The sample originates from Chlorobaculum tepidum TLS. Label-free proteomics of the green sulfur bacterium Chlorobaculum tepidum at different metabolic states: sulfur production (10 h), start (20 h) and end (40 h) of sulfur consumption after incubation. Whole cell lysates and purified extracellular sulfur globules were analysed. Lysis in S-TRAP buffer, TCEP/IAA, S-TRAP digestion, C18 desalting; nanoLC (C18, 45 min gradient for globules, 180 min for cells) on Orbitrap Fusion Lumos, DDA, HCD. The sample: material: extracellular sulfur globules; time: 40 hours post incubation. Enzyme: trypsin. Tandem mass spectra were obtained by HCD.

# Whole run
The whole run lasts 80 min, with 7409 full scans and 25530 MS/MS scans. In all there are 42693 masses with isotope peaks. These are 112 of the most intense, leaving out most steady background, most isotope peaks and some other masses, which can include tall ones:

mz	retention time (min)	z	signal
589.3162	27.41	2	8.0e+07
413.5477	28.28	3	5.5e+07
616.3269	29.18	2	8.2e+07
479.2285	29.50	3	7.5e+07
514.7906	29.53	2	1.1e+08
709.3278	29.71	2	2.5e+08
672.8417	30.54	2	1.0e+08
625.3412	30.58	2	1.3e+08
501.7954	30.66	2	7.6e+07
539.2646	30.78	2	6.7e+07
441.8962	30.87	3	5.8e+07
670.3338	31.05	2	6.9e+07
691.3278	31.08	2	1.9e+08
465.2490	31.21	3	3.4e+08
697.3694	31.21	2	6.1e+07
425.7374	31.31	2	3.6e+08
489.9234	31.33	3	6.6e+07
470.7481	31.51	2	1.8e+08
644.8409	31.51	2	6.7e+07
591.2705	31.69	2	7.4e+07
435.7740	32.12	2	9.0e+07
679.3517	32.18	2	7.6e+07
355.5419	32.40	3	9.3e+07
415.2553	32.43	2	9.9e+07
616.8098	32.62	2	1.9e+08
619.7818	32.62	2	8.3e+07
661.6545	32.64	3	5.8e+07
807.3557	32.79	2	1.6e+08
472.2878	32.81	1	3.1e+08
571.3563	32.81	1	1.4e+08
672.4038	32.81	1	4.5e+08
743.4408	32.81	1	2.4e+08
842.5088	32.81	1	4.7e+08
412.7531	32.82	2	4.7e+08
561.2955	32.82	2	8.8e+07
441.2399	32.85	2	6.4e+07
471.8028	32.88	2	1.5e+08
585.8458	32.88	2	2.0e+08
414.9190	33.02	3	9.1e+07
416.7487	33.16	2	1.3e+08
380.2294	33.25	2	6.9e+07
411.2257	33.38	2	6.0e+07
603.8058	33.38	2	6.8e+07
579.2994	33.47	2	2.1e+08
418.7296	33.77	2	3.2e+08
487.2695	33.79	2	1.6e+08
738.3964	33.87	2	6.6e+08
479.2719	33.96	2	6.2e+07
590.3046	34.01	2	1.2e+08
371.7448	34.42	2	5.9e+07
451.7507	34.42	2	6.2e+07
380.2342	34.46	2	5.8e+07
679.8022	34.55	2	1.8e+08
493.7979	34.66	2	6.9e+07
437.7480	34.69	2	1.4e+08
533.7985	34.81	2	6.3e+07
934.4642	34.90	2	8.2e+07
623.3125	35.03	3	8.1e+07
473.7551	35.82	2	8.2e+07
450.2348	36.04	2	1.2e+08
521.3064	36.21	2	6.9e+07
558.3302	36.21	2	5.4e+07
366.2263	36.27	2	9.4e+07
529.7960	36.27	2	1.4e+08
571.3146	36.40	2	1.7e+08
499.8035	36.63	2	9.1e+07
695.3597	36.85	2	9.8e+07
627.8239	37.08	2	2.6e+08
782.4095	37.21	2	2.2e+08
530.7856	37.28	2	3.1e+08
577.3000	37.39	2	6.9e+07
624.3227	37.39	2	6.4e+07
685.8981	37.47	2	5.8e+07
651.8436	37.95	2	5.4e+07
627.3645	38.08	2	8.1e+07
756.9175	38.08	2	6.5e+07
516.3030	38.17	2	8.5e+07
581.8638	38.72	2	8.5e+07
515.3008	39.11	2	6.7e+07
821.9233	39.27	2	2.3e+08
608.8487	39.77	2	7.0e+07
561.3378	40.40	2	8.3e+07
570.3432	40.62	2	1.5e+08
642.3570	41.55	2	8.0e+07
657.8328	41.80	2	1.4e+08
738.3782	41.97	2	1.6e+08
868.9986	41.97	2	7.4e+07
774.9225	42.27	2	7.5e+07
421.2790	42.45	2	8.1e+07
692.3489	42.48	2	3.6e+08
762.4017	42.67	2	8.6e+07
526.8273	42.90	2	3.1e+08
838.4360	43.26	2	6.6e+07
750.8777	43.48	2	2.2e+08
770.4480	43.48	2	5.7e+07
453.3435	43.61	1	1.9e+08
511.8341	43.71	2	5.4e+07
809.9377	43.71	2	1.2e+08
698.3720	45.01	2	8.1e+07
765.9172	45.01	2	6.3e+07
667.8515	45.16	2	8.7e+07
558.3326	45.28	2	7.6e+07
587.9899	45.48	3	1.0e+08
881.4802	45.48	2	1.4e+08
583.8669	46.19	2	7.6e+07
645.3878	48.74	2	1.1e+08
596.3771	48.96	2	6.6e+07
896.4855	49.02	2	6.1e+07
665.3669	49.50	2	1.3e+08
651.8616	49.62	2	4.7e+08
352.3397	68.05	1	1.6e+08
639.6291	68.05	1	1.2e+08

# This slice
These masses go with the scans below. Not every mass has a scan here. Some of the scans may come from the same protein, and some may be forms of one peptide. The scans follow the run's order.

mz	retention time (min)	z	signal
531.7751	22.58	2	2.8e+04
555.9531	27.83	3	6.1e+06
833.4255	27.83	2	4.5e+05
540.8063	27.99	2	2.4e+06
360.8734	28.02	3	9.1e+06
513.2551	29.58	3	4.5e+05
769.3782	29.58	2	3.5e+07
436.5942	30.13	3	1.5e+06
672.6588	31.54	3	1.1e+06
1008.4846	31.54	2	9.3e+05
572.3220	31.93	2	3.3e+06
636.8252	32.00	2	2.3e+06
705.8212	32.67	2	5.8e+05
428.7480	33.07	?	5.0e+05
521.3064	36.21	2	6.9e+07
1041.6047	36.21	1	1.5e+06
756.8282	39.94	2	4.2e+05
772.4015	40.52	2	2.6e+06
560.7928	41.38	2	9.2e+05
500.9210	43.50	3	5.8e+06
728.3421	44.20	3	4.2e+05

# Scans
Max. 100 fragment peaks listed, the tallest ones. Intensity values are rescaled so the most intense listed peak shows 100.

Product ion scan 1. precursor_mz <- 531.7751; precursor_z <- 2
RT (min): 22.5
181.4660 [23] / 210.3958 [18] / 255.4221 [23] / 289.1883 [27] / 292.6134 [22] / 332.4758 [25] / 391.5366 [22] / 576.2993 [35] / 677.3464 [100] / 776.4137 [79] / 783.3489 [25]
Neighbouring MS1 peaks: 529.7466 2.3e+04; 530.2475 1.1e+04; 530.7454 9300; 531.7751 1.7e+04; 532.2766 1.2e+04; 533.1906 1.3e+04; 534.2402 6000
Annotated peaks: y3 = 289.19, y6 = 576.30, y7 = 677.35, y8 = 776.41
Top candidate: ASQVTSEAAAK (prob. 90%)
From: Small ribosomal subunit protein uS11 (rpsK, Q8KAJ6)

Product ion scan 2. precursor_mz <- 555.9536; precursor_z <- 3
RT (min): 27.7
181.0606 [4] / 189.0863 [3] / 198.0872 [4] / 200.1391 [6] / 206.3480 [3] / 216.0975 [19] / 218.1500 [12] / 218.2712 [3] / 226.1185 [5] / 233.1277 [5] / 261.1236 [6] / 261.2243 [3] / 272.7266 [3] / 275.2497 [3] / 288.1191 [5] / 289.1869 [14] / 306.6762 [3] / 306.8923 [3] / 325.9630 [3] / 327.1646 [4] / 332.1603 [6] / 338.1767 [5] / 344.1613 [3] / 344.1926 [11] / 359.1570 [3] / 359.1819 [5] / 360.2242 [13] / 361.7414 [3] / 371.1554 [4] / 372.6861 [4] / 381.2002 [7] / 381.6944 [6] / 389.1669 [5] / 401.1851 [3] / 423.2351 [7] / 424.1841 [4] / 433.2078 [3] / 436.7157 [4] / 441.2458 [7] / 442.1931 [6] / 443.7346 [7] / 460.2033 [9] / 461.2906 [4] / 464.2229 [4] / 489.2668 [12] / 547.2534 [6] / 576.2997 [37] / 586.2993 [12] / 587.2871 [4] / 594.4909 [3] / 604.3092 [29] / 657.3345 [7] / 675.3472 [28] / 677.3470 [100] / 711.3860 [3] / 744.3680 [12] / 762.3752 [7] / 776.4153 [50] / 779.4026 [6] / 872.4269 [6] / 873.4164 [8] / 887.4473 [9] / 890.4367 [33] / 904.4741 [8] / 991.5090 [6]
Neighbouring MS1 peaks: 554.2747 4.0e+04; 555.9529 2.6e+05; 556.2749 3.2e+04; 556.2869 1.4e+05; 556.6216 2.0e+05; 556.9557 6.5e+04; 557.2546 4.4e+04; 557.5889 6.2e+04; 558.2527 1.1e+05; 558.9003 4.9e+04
Against scan 1, the neutral mass is about 603.30 Da heavier. Shared peaks include scan 1's y3, y6, y7 and y8.
Annotated peaks: y2 = 218.15, y3 = 289.19, y4 = 360.22, y5 = 489.27, y6 = 576.30, y7 = 677.35, y8 = 776.42, y9 = 904.47, y10 = 991.51, b3 = 344.19, b4 = 441.25, b5 = 604.31, b6 = 675.35, b6++ = 338.18, b7 = 762.38, b7++ = 381.69, b8 = 890.44, y2-H2O = 200.14, y9-NH3 = 887.45, y9-H2O++ = 443.73, b2-NH3 = 226.12, b3-NH3 = 327.16, b4-H2O = 423.24, b5-H2O = 586.30, b5-NH3 = 587.29, b6-H2O = 657.33, b7-H2O = 744.37, b7-H2O++ = 372.69, b8-H2O = 872.43, b8-NH3 = 873.42, b8-H2O++ = 436.72, int(TS) = 189.09, int(NT-H2O) = 198.09, int(NT) = 216.10, int(PY-CO) = 233.13, int(PY) = 261.12, int(SEA) = 288.12, int(PYA) = 332.16, int(SEAA) = 359.16, int(TSEA) = 389.17, int(TPYA) = 433.21, int(PYASQ) = 547.25
Top candidate: KNTPYASQVTSEAAAK (prob. 99%)
From: Small ribosomal subunit protein uS11 (rpsK, Q8KAJ6)

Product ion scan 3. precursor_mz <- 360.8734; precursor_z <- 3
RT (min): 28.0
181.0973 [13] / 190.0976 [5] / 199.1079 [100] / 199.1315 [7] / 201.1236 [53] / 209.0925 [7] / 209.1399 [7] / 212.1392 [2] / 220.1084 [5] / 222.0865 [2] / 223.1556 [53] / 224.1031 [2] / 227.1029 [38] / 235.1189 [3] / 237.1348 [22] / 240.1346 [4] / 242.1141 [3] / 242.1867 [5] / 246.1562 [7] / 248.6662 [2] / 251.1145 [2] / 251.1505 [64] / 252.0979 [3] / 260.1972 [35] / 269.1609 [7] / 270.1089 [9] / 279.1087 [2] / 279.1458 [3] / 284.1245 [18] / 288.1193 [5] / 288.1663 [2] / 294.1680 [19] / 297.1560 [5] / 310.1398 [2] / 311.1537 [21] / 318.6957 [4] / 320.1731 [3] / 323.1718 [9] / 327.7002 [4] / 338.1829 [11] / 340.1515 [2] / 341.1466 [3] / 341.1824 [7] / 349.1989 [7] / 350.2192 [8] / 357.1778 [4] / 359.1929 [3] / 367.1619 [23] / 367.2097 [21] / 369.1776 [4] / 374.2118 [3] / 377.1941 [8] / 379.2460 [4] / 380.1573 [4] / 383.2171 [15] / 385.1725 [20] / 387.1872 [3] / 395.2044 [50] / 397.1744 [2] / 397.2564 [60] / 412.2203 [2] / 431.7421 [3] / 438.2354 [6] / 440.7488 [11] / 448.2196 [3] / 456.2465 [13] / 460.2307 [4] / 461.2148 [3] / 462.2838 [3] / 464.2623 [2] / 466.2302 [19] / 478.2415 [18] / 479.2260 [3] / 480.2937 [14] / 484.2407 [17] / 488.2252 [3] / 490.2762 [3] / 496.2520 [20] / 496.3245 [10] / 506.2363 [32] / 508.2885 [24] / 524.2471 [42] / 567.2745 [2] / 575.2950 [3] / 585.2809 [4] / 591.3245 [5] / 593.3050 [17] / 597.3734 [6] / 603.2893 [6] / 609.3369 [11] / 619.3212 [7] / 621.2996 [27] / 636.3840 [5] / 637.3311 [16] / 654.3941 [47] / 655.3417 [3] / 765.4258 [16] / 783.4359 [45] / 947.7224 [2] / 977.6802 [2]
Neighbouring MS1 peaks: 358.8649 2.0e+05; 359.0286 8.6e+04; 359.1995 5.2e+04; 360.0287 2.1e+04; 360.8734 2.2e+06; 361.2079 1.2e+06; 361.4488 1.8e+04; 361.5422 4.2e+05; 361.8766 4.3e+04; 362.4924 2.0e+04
Annotated peaks: y2 = 260.20, y3 = 397.26, y3++ = 199.13, y4 = 496.32, y4++ = 248.67, y5 = 597.37, y6 = 654.39, y6++ = 327.70, y7 = 783.44, y8++ = 440.75, y8+++ = 294.17, b2 = 201.12, b5 = 484.24, y2-H2O = 242.19, y3-H2O = 379.25, y6-H2O = 636.38, y6-H2O++ = 318.70, y7-H2O = 765.43, y7-H2O++ = 383.22, y8-H2O++ = 431.74, b5-H2O = 466.23, b6-H2O = 567.27, a5 = 456.25, int(EGT-H2O) = 270.11, int(PEG) = 284.12, int(EGT) = 288.12, int(TVH-H2O) = 320.17, int(TVH) = 338.18, int(VHI) = 350.22, int(TPEG) = 385.17, int(EGTV) = 387.19, int(GTVH) = 395.20, int(PEGTVH) = 621.30
Top candidate: VTPEGTVHIK (prob. 99%)
From: Small ribosomal subunit protein uS11 (rpsK, Q8KAJ6)

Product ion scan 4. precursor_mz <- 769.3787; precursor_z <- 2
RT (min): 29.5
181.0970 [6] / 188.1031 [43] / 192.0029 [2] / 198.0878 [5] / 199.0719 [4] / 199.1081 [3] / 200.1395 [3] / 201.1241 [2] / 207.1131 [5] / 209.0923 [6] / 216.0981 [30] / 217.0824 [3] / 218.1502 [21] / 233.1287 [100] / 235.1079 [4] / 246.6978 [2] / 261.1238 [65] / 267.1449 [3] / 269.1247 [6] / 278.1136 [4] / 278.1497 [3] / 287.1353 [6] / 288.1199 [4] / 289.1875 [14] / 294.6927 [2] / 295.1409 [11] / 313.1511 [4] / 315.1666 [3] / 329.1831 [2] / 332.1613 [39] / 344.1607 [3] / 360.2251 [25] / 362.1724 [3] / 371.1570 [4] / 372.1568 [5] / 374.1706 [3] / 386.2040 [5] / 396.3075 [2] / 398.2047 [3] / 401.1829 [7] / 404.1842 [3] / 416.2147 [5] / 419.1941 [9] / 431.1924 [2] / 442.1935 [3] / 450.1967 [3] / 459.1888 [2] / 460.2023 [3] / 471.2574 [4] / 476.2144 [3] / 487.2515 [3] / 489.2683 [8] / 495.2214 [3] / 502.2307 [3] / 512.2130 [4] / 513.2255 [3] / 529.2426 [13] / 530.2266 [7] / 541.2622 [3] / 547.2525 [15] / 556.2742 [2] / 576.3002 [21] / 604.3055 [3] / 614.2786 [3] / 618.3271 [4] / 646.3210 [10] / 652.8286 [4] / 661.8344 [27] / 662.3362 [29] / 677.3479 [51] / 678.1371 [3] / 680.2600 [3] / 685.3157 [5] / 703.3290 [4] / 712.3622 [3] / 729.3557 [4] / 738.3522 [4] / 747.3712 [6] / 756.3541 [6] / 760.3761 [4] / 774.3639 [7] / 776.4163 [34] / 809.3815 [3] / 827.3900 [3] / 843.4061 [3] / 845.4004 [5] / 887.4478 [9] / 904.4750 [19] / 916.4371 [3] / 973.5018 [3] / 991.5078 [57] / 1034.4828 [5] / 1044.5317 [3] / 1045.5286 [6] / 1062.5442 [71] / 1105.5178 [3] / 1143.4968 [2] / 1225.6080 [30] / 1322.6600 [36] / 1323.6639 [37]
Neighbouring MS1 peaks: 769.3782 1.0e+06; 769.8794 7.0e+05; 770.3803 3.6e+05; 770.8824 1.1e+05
Relative to scan 2, this peptide measures about 128.10 Da lighter. Shared peaks include that scan's y3, y4, y5, y6, y7, y8, y9 and y10. Moved by the same mass: scan 2's b3 to 216.10 (b2 here), b4 to 313.15 (b3 here), b5 to 476.21 (b4 here), b6 to 547.25 (b5 here).
Annotated peaks: y2 = 218.15, y3 = 289.19, y4 = 360.23, y5 = 489.27, y6 = 576.30, y7 = 677.35, y8 = 776.42, y9 = 904.48, y10 = 991.51, y11 = 1062.54, y12 = 1225.61, y13 = 1322.66, y13++ = 661.83, y14++ = 712.36, b2 = 216.10, b3 = 313.15, b4 = 476.21, b5 = 547.25, y2-H2O = 200.14, y2-NH3 = 201.12, y5-H2O = 471.26, y9-NH3 = 887.45, y10-H2O = 973.50, y10-H2O++ = 487.25, y11-H2O = 1044.53, y12-H2O++ = 604.31, y13-H2O++ = 652.83, b2-H2O = 198.09, b2-NH3 = 199.07, b3-H2O = 295.14, b4-NH3 = 459.19, b5-H2O = 529.24, b5-NH3 = 530.23, b8-H2O = 843.41, a2 = 188.10, p-H2O++ = 760.38, int(TP-H2O) = 181.10, int(TP) = 199.11, int(YA-CO) = 207.11, int(SE) = 217.08, int(PY-CO) = 233.13, int(YA) = 235.11, int(PY) = 261.12, int(ASQ-H2O) = 269.12, int(ASQ) = 287.14, int(SEA) = 288.12, int(SQV) = 315.17, int(QVT) = 329.18, int(PYA) = 332.16, int(TPY-H2O) = 344.16, int(TPY) = 362.17, int(ASQV) = 386.20, int(SQVT) = 416.21, int(PYAS) = 419.19, int(YASQ) = 450.20, int(PYASQV) = 646.32, y13++ 13C = 662.34, y13 13C = 1323.66
Top candidate: NTPYASQVTSEAAAK (prob. 99%)
From: Small ribosomal subunit protein uS11 (rpsK, Q8KAJ6)

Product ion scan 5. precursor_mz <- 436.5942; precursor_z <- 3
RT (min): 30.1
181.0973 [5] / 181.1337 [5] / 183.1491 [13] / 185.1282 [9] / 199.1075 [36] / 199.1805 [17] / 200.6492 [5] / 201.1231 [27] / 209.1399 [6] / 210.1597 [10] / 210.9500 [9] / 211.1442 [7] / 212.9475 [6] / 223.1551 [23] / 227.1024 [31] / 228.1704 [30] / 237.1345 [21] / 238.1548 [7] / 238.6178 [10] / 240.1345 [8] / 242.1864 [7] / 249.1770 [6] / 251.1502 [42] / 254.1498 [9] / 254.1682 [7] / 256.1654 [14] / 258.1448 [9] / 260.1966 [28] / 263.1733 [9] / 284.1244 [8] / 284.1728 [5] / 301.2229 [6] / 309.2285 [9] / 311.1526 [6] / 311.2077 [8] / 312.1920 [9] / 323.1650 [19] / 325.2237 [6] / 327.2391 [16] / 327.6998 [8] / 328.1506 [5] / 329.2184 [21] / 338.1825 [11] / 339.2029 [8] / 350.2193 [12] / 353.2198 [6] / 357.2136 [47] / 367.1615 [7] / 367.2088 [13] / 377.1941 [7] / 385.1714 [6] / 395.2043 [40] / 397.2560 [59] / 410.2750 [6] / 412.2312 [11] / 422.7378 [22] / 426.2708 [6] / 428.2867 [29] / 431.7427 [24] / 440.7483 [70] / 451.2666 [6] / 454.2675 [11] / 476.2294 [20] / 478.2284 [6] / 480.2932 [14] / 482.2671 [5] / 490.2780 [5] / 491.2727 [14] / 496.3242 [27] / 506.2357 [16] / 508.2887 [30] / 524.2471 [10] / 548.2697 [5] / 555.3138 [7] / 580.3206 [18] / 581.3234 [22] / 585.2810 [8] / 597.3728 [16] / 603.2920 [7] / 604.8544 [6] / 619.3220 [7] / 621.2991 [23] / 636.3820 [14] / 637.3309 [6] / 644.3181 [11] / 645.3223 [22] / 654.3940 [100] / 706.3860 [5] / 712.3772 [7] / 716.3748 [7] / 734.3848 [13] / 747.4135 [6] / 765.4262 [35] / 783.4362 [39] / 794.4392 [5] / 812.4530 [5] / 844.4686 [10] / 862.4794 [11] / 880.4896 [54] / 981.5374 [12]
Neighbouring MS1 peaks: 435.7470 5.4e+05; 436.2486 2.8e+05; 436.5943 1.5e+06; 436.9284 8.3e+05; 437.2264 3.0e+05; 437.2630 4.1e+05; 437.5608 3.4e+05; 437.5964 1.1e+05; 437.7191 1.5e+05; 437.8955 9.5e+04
Against scan 3, the neutral mass is about 227.16 Da heavier. Shared peaks include scan 3's y2, y3, y4, y5, y7 and y8++. Moved by the same mass: scan 3's b2 to 428.29 (b4 here).
Annotated peaks: y2 = 260.20, y3 = 397.26, y4 = 496.32, y5 = 597.37, y7 = 783.44, y8 = 880.49, y8++ = 440.75, y9 = 981.54, y9++ = 491.27, y11++ = 604.85, b2 = 228.17, b3 = 327.24, b4 = 428.29, b5++ = 263.17, b8 = 812.45, y2-H2O = 242.19, y7-H2O = 765.43, y8-H2O = 862.48, y8-H2O++ = 431.74, y9-H2O++ = 482.27, b2-H2O = 210.16, b2-NH3 = 211.14, b3-H2O = 309.23, b4-H2O = 410.28, b5-H2O++ = 254.17, b8-H2O = 794.44, int(TP-H2O) = 181.10, int(TP) = 199.11, int(VT) = 201.12, int(VH-CO) = 209.14, int(HI-CO) = 223.16, int(PE) = 227.10, int(VH) = 237.13, int(GTV-H2O) = 240.13, int(HI) = 251.15, int(GTV) = 258.14, int(PEG) = 284.12, int(KVT-H2O) = 311.21, int(TPE) = 328.15, int(KVT) = 329.22, int(TVH) = 338.18, int(VHI) = 350.22, int(TPEG) = 385.17, int(GTVH) = 395.20, int(KVTP) = 426.27, int(TVHI) = 451.27, int(PEGTVH) = 621.30
Top candidate: VKVTPEGTVHIK (prob. 99%)
From: Small ribosomal subunit protein uS11 (rpsK, Q8KAJ6)

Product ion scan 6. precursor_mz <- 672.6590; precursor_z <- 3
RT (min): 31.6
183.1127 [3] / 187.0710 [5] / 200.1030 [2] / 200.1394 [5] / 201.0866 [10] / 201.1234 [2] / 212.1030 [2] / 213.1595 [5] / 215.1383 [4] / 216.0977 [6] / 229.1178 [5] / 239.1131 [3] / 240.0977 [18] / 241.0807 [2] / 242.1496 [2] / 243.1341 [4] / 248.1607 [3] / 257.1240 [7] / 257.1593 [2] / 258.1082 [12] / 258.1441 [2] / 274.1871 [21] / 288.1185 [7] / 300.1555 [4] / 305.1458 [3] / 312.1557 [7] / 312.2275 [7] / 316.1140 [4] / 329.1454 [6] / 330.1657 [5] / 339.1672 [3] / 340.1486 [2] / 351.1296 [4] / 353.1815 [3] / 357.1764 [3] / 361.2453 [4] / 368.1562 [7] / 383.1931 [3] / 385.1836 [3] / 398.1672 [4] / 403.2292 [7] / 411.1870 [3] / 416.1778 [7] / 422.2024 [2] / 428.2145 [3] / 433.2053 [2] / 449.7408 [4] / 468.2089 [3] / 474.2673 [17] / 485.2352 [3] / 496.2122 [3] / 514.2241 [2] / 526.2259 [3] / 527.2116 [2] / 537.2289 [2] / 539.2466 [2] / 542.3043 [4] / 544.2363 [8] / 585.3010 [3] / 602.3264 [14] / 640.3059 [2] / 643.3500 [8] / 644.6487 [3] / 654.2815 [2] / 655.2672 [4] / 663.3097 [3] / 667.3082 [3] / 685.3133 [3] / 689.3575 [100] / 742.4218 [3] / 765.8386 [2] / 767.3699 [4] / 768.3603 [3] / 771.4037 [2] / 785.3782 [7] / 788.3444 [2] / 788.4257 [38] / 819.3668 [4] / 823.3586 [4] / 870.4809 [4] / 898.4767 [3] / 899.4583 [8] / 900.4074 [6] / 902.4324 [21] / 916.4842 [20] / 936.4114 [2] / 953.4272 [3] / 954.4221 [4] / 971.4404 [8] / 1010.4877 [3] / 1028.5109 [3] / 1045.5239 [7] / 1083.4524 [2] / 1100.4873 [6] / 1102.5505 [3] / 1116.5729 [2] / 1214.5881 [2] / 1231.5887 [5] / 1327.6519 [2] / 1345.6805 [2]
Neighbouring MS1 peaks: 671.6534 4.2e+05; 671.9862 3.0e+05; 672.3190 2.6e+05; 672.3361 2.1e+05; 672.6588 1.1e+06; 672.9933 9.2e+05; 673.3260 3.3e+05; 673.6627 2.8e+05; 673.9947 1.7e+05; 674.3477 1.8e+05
Annotated peaks: y2 = 274.19, y3 = 403.23, y4 = 474.27, y5 = 602.33, y6 = 689.36, y7 = 788.43, y8 = 916.48, y9 = 1045.52, y10 = 1116.57, y11 = 1231.59, b3 = 288.12, b4 = 416.18, b5 = 544.24, b7 = 785.38, b8 = 900.41, b9 = 971.44, b10 = 1100.49, y2-NH3 = 257.16, y5-NH3 = 585.30, y7-NH3 = 771.40, y8-H2O = 898.48, y8-NH3 = 899.46, y8-H2O++ = 449.74, y12-NH3 = 1327.65, b4-H2O = 398.17, b5-H2O = 526.23, b5-NH3 = 527.21, b6-H2O = 654.28, b6-NH3 = 655.27, b7-H2O = 767.37, b9-H2O = 953.43, b9-NH3 = 954.42, b10-NH3 = 1083.45, int(DA) = 187.07, int(QA) = 200.10, int(AE) = 201.09, int(LD-CO) = 201.12, int(SQ) = 216.10, int(LD) = 229.12, int(EQ-H2O) = 240.10, int(QL) = 242.15, int(QQ) = 257.12, int(EQ) = 258.11, int(LDA) = 300.16, int(DAE) = 316.11, int(AEQ) = 329.15, int(QLD) = 357.18, int(QQQ) = 385.18, int(QLDA) = 428.21, int(QQLD) = 485.24, int(EQQQ) = 514.22
Top candidate: SAEQQQLDAEQVSQAEVR (prob. 99%)
From: Outer membrane protein, putative (CT0107, Q8KG61)

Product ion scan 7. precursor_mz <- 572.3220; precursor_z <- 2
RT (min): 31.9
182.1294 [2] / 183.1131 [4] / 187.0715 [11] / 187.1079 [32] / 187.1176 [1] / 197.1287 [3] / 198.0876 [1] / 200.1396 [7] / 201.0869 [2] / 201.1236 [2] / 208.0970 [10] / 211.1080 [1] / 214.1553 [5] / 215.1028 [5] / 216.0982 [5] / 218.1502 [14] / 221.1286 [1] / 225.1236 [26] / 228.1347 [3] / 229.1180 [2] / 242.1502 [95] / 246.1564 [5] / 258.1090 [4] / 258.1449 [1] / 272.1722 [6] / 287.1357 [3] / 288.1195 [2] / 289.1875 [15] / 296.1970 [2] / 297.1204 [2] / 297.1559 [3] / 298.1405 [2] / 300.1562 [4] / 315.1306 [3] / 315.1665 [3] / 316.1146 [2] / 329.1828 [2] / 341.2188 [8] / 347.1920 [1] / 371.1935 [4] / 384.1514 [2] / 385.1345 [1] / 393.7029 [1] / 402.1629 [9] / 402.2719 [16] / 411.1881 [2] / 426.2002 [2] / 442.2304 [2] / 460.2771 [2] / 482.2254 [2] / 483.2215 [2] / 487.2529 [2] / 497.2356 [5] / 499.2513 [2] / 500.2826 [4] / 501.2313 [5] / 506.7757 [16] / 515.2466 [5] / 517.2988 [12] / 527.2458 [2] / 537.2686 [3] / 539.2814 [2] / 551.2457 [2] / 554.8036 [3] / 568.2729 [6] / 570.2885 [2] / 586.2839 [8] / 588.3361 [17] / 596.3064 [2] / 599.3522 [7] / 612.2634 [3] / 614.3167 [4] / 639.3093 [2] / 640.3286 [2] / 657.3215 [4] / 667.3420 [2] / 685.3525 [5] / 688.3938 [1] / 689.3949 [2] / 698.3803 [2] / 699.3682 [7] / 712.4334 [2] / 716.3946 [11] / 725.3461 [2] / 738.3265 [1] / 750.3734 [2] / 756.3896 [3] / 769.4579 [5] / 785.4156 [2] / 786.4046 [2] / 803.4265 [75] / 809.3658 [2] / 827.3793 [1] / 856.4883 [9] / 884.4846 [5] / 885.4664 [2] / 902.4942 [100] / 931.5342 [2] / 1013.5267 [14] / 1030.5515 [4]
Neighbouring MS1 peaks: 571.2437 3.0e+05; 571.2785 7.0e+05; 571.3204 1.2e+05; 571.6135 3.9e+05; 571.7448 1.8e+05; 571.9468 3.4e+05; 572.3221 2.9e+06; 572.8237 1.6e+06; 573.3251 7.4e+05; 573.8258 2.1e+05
Annotated peaks: y2 = 218.15, y3 = 289.19, y4 = 402.27, y5 = 517.30, y6 = 588.34, y7 = 716.39, y8 = 803.43, y9 = 902.49, y10 = 1030.55, b2 = 242.15, b3 = 341.22, y2-H2O = 200.14, y2-NH3 = 201.12, y7-H2O = 698.38, y7-NH3 = 699.37, y8-H2O = 785.42, y8-NH3 = 786.40, y8-NH3++ = 393.70, y9-H2O = 884.48, y9-NH3 = 885.47, y10-NH3 = 1013.53, y10-H2O++ = 506.78, b2-NH3 = 225.12, b5-NH3 = 539.28, b7-NH3 = 725.35, a2 = 214.16, int(AD) = 187.07, int(VS) = 187.11, int(SQ-H2O) = 198.09, int(SQ) = 216.10, int(QV) = 228.13, int(DL) = 229.12, int(SQA) = 287.14, int(QVS-H2O) = 297.16, int(ADL) = 300.16, int(QAD) = 315.13, int(QVS) = 315.17, int(ADLA) = 371.19, int(SQAD) = 402.16
Top candidate: LQVSQADLAAK (prob. 99%)
From: Outer membrane protein, putative (CT0107, Q8KG61)
Likely also present: TGESGLVVEPR (2+, m/z 572.30): y2 = 272.17, b3 = 288.12, y4 = 500.28, y5 = 599.35, y6 = 712.43, y7 = 769.46, y8 = 856.49

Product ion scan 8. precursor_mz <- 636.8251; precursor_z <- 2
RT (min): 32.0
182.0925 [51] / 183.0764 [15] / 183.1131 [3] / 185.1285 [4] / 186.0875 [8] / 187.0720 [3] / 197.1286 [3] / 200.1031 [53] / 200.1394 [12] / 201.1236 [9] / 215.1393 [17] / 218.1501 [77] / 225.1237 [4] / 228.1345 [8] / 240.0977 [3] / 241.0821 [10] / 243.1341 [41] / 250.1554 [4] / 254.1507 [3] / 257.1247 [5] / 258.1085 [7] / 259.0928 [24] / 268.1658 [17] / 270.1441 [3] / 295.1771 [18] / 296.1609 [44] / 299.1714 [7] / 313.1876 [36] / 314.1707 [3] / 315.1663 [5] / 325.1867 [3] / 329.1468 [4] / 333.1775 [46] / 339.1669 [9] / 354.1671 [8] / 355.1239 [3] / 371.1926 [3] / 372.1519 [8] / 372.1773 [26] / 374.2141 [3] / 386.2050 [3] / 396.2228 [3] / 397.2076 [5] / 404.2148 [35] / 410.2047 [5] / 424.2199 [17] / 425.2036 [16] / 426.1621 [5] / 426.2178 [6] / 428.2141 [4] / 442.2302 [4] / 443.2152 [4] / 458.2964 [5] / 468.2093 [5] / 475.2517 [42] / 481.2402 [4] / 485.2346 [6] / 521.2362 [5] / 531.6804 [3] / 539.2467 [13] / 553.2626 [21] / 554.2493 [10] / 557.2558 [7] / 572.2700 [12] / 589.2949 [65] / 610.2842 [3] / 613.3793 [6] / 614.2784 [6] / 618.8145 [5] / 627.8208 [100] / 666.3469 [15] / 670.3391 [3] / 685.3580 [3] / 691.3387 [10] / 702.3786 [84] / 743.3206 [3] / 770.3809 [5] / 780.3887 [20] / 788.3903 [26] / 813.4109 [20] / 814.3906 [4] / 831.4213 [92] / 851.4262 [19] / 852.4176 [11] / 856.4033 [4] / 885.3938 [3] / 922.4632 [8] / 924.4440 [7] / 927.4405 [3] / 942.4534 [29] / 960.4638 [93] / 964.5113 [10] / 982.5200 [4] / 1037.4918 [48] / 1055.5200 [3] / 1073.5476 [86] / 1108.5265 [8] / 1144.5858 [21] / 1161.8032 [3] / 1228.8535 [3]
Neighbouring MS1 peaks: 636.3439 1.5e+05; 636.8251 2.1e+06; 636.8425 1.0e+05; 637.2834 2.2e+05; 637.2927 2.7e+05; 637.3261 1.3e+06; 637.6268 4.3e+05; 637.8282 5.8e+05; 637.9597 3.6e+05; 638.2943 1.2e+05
Annotated peaks: y2 = 218.15, y3 = 333.18, y4 = 404.21, y5 = 475.25, y6 = 589.29, y7 = 702.38, y8 = 831.42, y9 = 960.46, y10 = 1073.55, y11 = 1144.59, b2 = 200.10, b3 = 313.19, b4 = 442.23, y2-H2O = 200.14, y2-NH3 = 201.12, y3-H2O = 315.17, y4-H2O = 386.21, y6-NH3 = 572.27, y7-NH3 = 685.36, y8-H2O = 813.41, y8-NH3 = 814.39, y9-H2O = 942.45, b2-H2O = 182.09, b2-NH3 = 183.08, b3-H2O = 295.18, b3-NH3 = 296.16, b4-H2O = 424.22, b4-NH3 = 425.20, b5-H2O = 553.26, b5-NH3 = 554.25, b6-H2O = 666.35, b7-H2O = 780.39, b8-H2O = 851.43, b8-NH3 = 852.42, b9-H2O = 922.46, b10-H2O = 1037.49, b11-H2O = 1108.53, p-H2O++ = 627.82, int(AL) = 185.13, int(NA) = 186.09, int(AD) = 187.07, int(LE-CO) = 215.14, int(LE-H2O) = 225.12, int(LN) = 228.13, int(EE-H2O) = 241.08, int(LE) = 243.13, int(NAA) = 257.12, int(AAD) = 258.11, int(EE) = 259.09, int(LNA) = 299.17, int(ALE) = 314.17, int(AADA) = 329.15, int(LEE-H2O) = 354.17, int(NAAD) = 372.15, int(LEE) = 372.18, int(ELNA) = 428.21, int(ALEE) = 443.22
Top candidate: QALEELNAADAK (prob. 99%)
From: Outer membrane protein, putative (CT0107, Q8KG61)

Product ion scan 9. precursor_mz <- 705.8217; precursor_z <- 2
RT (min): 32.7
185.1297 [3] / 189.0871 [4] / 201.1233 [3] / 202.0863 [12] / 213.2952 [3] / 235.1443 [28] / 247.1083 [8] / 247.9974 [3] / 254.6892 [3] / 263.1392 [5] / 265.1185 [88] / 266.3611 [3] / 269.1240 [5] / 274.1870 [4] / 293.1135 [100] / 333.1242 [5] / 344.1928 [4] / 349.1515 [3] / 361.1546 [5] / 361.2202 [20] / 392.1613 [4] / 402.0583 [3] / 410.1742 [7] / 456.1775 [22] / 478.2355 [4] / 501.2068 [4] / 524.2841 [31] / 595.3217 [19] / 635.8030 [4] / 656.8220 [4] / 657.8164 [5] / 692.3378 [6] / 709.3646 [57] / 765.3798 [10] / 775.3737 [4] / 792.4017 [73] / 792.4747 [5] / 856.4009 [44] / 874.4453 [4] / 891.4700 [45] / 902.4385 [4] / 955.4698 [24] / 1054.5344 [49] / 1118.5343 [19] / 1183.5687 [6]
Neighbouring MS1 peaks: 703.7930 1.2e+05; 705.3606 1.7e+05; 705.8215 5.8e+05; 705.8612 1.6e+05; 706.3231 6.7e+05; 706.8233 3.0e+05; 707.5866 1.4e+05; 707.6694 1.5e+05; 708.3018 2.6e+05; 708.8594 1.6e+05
Annotated peaks: y2 = 274.19, y3 = 361.22, y4 = 524.28, y5 = 595.32, y6 = 709.36, y7 = 856.40, y8 = 955.47, y8++ = 478.24, y9 = 1118.53, b2 = 293.11, b3 = 456.18, y3-NH3 = 344.19, y6-NH3 = 692.34, y7-CH4SO = 792.40, y8-CH4SO = 891.47, y9-CH4SO = 1054.53, a2 = 265.12, int(YV-CO) = 235.14, int(YV) = 263.14, int(M(ox)NA) = 333.12, int(NAY) = 349.15, int(VM(ox)N) = 361.15, int(YVM(ox)) = 410.17
Top candidate: YEYVM(ox)NAYSVR (prob. 99%)
From: Outer membrane protein, putative (CT0107, Q8KG61)

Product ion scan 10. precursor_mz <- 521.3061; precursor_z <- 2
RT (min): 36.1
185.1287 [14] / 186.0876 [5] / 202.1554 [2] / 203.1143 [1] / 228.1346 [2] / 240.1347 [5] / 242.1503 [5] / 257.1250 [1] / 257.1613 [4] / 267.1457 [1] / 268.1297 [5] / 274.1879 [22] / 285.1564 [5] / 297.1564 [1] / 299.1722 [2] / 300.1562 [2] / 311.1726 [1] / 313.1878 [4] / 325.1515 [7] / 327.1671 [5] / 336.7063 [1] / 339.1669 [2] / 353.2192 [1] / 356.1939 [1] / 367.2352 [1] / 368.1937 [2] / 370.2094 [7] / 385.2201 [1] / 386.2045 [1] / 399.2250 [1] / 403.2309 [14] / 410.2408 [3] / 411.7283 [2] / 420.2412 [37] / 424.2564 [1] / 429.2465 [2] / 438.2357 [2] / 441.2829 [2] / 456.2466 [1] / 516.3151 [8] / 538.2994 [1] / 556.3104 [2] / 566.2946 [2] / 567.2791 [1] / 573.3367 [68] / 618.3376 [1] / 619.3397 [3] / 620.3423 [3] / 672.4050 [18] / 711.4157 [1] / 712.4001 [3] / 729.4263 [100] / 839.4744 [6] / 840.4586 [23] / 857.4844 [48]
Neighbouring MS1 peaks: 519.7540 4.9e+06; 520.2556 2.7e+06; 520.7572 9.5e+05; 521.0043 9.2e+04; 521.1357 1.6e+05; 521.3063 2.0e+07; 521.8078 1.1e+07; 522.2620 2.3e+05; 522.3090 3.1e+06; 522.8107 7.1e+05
Annotated peaks: y2 = 274.19, y3 = 403.23, y4 = 516.32, y5 = 573.34, y6 = 672.41, y6++ = 336.71, y7 = 729.43, y8 = 857.48, y8++ = 429.25, b2 = 185.13, b3 = 313.19, b4 = 370.21, y2-NH3 = 257.16, y3-H2O = 385.22, y3-NH3 = 386.20, y5-NH3 = 556.31, y7-H2O = 711.42, y7-NH3 = 712.40, y8-H2O = 839.47, y8-NH3 = 840.46, y8-H2O++ = 420.24, int(QG) = 186.09, int(LQ) = 242.15, int(QGV) = 285.16, int(LQG) = 299.17, int(GLE) = 300.16, int(VGLE) = 399.23
Top candidate: ALQGVGLEVR (prob. 99%)
From: Small ribosomal subunit protein uS11 (rpsK, Q8KAJ6)

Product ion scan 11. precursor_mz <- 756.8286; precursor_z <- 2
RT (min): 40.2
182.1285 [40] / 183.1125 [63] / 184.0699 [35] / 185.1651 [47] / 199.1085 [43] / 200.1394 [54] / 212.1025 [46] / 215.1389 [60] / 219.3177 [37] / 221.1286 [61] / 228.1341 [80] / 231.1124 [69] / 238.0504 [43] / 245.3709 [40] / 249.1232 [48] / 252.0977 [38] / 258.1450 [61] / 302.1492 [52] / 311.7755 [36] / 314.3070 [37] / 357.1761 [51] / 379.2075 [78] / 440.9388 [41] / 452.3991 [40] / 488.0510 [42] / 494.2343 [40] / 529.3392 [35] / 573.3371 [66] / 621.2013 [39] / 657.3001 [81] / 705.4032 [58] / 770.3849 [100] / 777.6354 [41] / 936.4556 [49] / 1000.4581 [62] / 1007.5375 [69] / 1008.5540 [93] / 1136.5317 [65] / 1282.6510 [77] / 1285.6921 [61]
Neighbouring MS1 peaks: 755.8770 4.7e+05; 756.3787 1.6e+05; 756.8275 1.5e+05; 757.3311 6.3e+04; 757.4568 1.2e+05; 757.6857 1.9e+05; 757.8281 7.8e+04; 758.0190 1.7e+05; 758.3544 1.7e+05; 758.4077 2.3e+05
Annotated peaks: y3 = 379.21, y4 = 494.23, y5 = 657.30, y6 = 770.38, b2 = 249.12, y8-CH4SO = 1000.46, b2-H2O = 231.11, b3-H2O = 302.15, a2 = 221.13
Top candidate: FTAEM(ox)M(ox)LYDFGR (prob. 90%)
From: Outer membrane protein, putative (CT0107, Q8KG61)

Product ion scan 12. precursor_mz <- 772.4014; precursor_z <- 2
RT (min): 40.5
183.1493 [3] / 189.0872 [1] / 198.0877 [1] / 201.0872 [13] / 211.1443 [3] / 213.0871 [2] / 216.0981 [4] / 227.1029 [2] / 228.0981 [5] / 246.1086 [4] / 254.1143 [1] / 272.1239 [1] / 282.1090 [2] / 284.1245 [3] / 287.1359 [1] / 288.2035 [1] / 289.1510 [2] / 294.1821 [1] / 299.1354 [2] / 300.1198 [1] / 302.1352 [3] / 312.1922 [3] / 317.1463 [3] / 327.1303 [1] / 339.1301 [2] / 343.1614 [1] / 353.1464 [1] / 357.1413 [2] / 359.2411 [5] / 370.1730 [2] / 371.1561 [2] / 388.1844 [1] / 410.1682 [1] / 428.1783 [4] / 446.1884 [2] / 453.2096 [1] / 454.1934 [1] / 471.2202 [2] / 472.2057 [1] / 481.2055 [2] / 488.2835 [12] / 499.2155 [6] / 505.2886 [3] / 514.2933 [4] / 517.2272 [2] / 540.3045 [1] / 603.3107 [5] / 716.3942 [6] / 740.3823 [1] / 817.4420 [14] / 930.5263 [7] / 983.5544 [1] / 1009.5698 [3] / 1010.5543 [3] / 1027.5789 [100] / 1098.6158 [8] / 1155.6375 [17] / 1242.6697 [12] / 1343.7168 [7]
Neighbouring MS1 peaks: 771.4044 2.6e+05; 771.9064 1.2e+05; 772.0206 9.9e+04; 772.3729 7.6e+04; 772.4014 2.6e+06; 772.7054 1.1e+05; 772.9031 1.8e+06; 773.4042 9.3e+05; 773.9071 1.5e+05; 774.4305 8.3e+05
Annotated peaks: y2 = 288.20, y3 = 359.24, y4 = 488.28, y5 = 603.31, y6 = 716.39, y7 = 817.44, y8 = 930.53, y9 = 1027.58, y9++ = 514.29, y10 = 1098.62, y11 = 1155.64, y12 = 1242.67, y13 = 1343.72, b2 = 201.09, b3 = 302.14, b5 = 446.19, b6 = 517.23, y9-H2O = 1009.57, y9-NH3 = 1010.55, y9-H2O++ = 505.29, b3-H2O = 284.12, b4-H2O = 371.16, b5-H2O = 428.18, b6-H2O = 499.22, int(PL-CO) = 183.15, int(TS) = 189.09, int(SGA-H2O) = 198.09, int(PL) = 211.14, int(SGA) = 216.10, int(TSG-H2O) = 228.10, int(TSG) = 246.11, int(PLT-H2O) = 294.18, int(PLT) = 312.19, int(TSGA) = 317.15, int(PLTLD) = 540.30
Top candidate: AETSGAPLTLDEALR (prob. 99%)
From: Outer membrane protein, putative (CT0107, Q8KG61)

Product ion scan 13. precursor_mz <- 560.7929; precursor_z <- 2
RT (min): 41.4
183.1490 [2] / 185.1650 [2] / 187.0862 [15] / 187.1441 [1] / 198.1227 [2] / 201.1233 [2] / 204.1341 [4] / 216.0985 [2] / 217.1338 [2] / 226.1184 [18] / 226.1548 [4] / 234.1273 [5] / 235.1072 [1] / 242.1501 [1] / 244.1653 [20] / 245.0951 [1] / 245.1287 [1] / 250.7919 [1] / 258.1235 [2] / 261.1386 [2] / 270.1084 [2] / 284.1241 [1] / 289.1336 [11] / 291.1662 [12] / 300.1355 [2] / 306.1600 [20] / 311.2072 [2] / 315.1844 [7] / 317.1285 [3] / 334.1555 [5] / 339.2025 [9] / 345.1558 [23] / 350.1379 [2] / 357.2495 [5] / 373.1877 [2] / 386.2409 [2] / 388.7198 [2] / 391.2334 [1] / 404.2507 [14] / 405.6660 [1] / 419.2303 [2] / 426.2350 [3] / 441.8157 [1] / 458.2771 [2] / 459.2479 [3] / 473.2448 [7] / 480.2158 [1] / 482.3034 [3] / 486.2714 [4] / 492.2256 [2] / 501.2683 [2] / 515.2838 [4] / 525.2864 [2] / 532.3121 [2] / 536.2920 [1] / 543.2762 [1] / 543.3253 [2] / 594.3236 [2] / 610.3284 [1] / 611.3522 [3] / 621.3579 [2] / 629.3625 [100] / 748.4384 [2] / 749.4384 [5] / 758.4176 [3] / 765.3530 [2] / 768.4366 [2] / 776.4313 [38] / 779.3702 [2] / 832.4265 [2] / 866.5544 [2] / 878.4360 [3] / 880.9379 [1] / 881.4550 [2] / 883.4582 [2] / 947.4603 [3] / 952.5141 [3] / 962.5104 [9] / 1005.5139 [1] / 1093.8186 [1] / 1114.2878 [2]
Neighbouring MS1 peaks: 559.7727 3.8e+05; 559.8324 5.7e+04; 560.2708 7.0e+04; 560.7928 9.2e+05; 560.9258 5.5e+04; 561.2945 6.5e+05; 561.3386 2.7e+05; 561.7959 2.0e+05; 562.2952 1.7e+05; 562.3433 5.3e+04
Annotated peaks: y2 = 204.13, y3 = 291.17, y4 = 404.25, y5 = 532.31, y6 = 629.36, y6++ = 315.18, y7 = 776.43, y7++ = 388.72, y8 = 962.51, b3 = 345.16, b4 = 492.23, y4-H2O = 386.24, y5-NH3 = 515.28, y6-H2O = 611.35, y7-H2O = 758.42, y8-NH3++ = 473.24, int(PQ-CO) = 198.12, int(IS) = 201.12, int(FP-CO) = 217.13, int(PQ) = 226.12, int(QI) = 242.15, int(FP) = 245.13, int(AW) = 258.12, int(WF-CO) = 306.16, int(WF) = 334.16, int(PQI) = 339.20, int(FPQ) = 373.19, int(PQIS) = 426.24, int(FPQI) = 486.27
Top candidate: SAWFPQISGK (prob. 99%)
From: Outer membrane protein, putative (CT0107, Q8KG61)

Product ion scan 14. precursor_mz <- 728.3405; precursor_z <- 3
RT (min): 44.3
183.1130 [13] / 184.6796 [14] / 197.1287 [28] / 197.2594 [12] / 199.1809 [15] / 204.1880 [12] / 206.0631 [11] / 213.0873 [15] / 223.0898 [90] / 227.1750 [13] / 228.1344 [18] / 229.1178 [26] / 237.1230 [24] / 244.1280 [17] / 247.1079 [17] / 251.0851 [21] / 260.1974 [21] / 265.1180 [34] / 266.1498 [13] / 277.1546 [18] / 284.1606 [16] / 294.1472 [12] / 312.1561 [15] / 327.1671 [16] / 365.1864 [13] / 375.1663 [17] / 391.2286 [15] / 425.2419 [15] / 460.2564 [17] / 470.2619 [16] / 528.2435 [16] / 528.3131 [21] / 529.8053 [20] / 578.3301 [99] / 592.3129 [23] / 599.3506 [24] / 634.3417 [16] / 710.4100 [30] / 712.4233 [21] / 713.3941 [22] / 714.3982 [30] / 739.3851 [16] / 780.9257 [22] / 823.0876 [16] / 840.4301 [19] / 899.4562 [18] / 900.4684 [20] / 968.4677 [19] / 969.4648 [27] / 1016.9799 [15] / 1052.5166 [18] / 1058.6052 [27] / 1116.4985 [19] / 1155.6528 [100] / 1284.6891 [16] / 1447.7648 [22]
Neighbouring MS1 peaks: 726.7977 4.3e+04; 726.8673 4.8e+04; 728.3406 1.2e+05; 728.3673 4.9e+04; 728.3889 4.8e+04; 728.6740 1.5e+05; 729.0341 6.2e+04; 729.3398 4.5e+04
Annotated peaks: y2 = 294.15, y3 = 365.19, y6 = 592.31, y7 = 739.39, y8 = 840.43, y10 = 1116.50, y4-H2O = 460.26, y6-CH4SO = 528.31, y9-H2O = 969.46, y10-CH4SO = 1052.52, b4-H2O = 375.17
Top candidate: AGYTYLDPVSEM(ox)TFGGLAM(ox)K (prob. 90%)
From: Outer membrane protein, putative (CT0107, Q8KG61)

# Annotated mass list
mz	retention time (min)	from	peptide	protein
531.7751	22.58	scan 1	ASQVTSEAAAK	rpsK
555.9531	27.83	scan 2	KNTPYASQVTSEAAAK	rpsK
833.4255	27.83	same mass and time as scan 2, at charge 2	KNTPYASQVTSEAAAK	rpsK
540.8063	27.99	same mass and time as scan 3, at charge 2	VTPEGTVHIK	rpsK
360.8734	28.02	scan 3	VTPEGTVHIK	rpsK
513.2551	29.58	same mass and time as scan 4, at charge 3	NTPYASQVTSEAAAK	rpsK
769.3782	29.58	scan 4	NTPYASQVTSEAAAK	rpsK
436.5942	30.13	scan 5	VKVTPEGTVHIK	rpsK
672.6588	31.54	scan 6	SAEQQQLDAEQVSQAEVR	Outer membrane protein, putative (Q8KG61)
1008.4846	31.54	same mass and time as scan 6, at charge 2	SAEQQQLDAEQVSQAEVR	Outer membrane protein, putative (Q8KG61)
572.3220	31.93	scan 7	LQVSQADLAAK	Outer membrane protein, putative (Q8KG61)
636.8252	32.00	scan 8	QALEELNAADAK	Outer membrane protein, putative (Q8KG61)
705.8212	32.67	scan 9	YEYVM(ox)NAYSVR	Outer membrane protein, putative (Q8KG61)
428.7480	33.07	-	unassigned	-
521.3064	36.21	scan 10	ALQGVGLEVR	rpsK
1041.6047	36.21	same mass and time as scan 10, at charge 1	ALQGVGLEVR	rpsK
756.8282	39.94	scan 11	FTAEM(ox)M(ox)LYDFGR	Outer membrane protein, putative (Q8KG61)
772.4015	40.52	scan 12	AETSGAPLTLDEALR	Outer membrane protein, putative (Q8KG61)
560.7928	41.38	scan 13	SAWFPQISGK	Outer membrane protein, putative (Q8KG61)
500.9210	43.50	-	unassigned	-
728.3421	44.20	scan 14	AGYTYLDPVSEM(ox)TFGGLAM(ox)K	Outer membrane protein, putative (Q8KG61)

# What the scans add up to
- Scans 1, 2, 3, 4, 5 and 10: 6 peptides of Small ribosomal subunit protein uS11 (rpsK, Q8KAJ6). These scans cover residues 11-22, 55-70 and 97-106 of its 127 residues.
- Scans 6, 7, 8, 9, 11, 12, 13 and 14: 8 peptides of Outer membrane protein, putative (CT0107, Q8KG61). These scans cover residues 15-29, 40-51, 57-86, 97-108, 329-346, 364-374 and 409-419 of its 428 residues.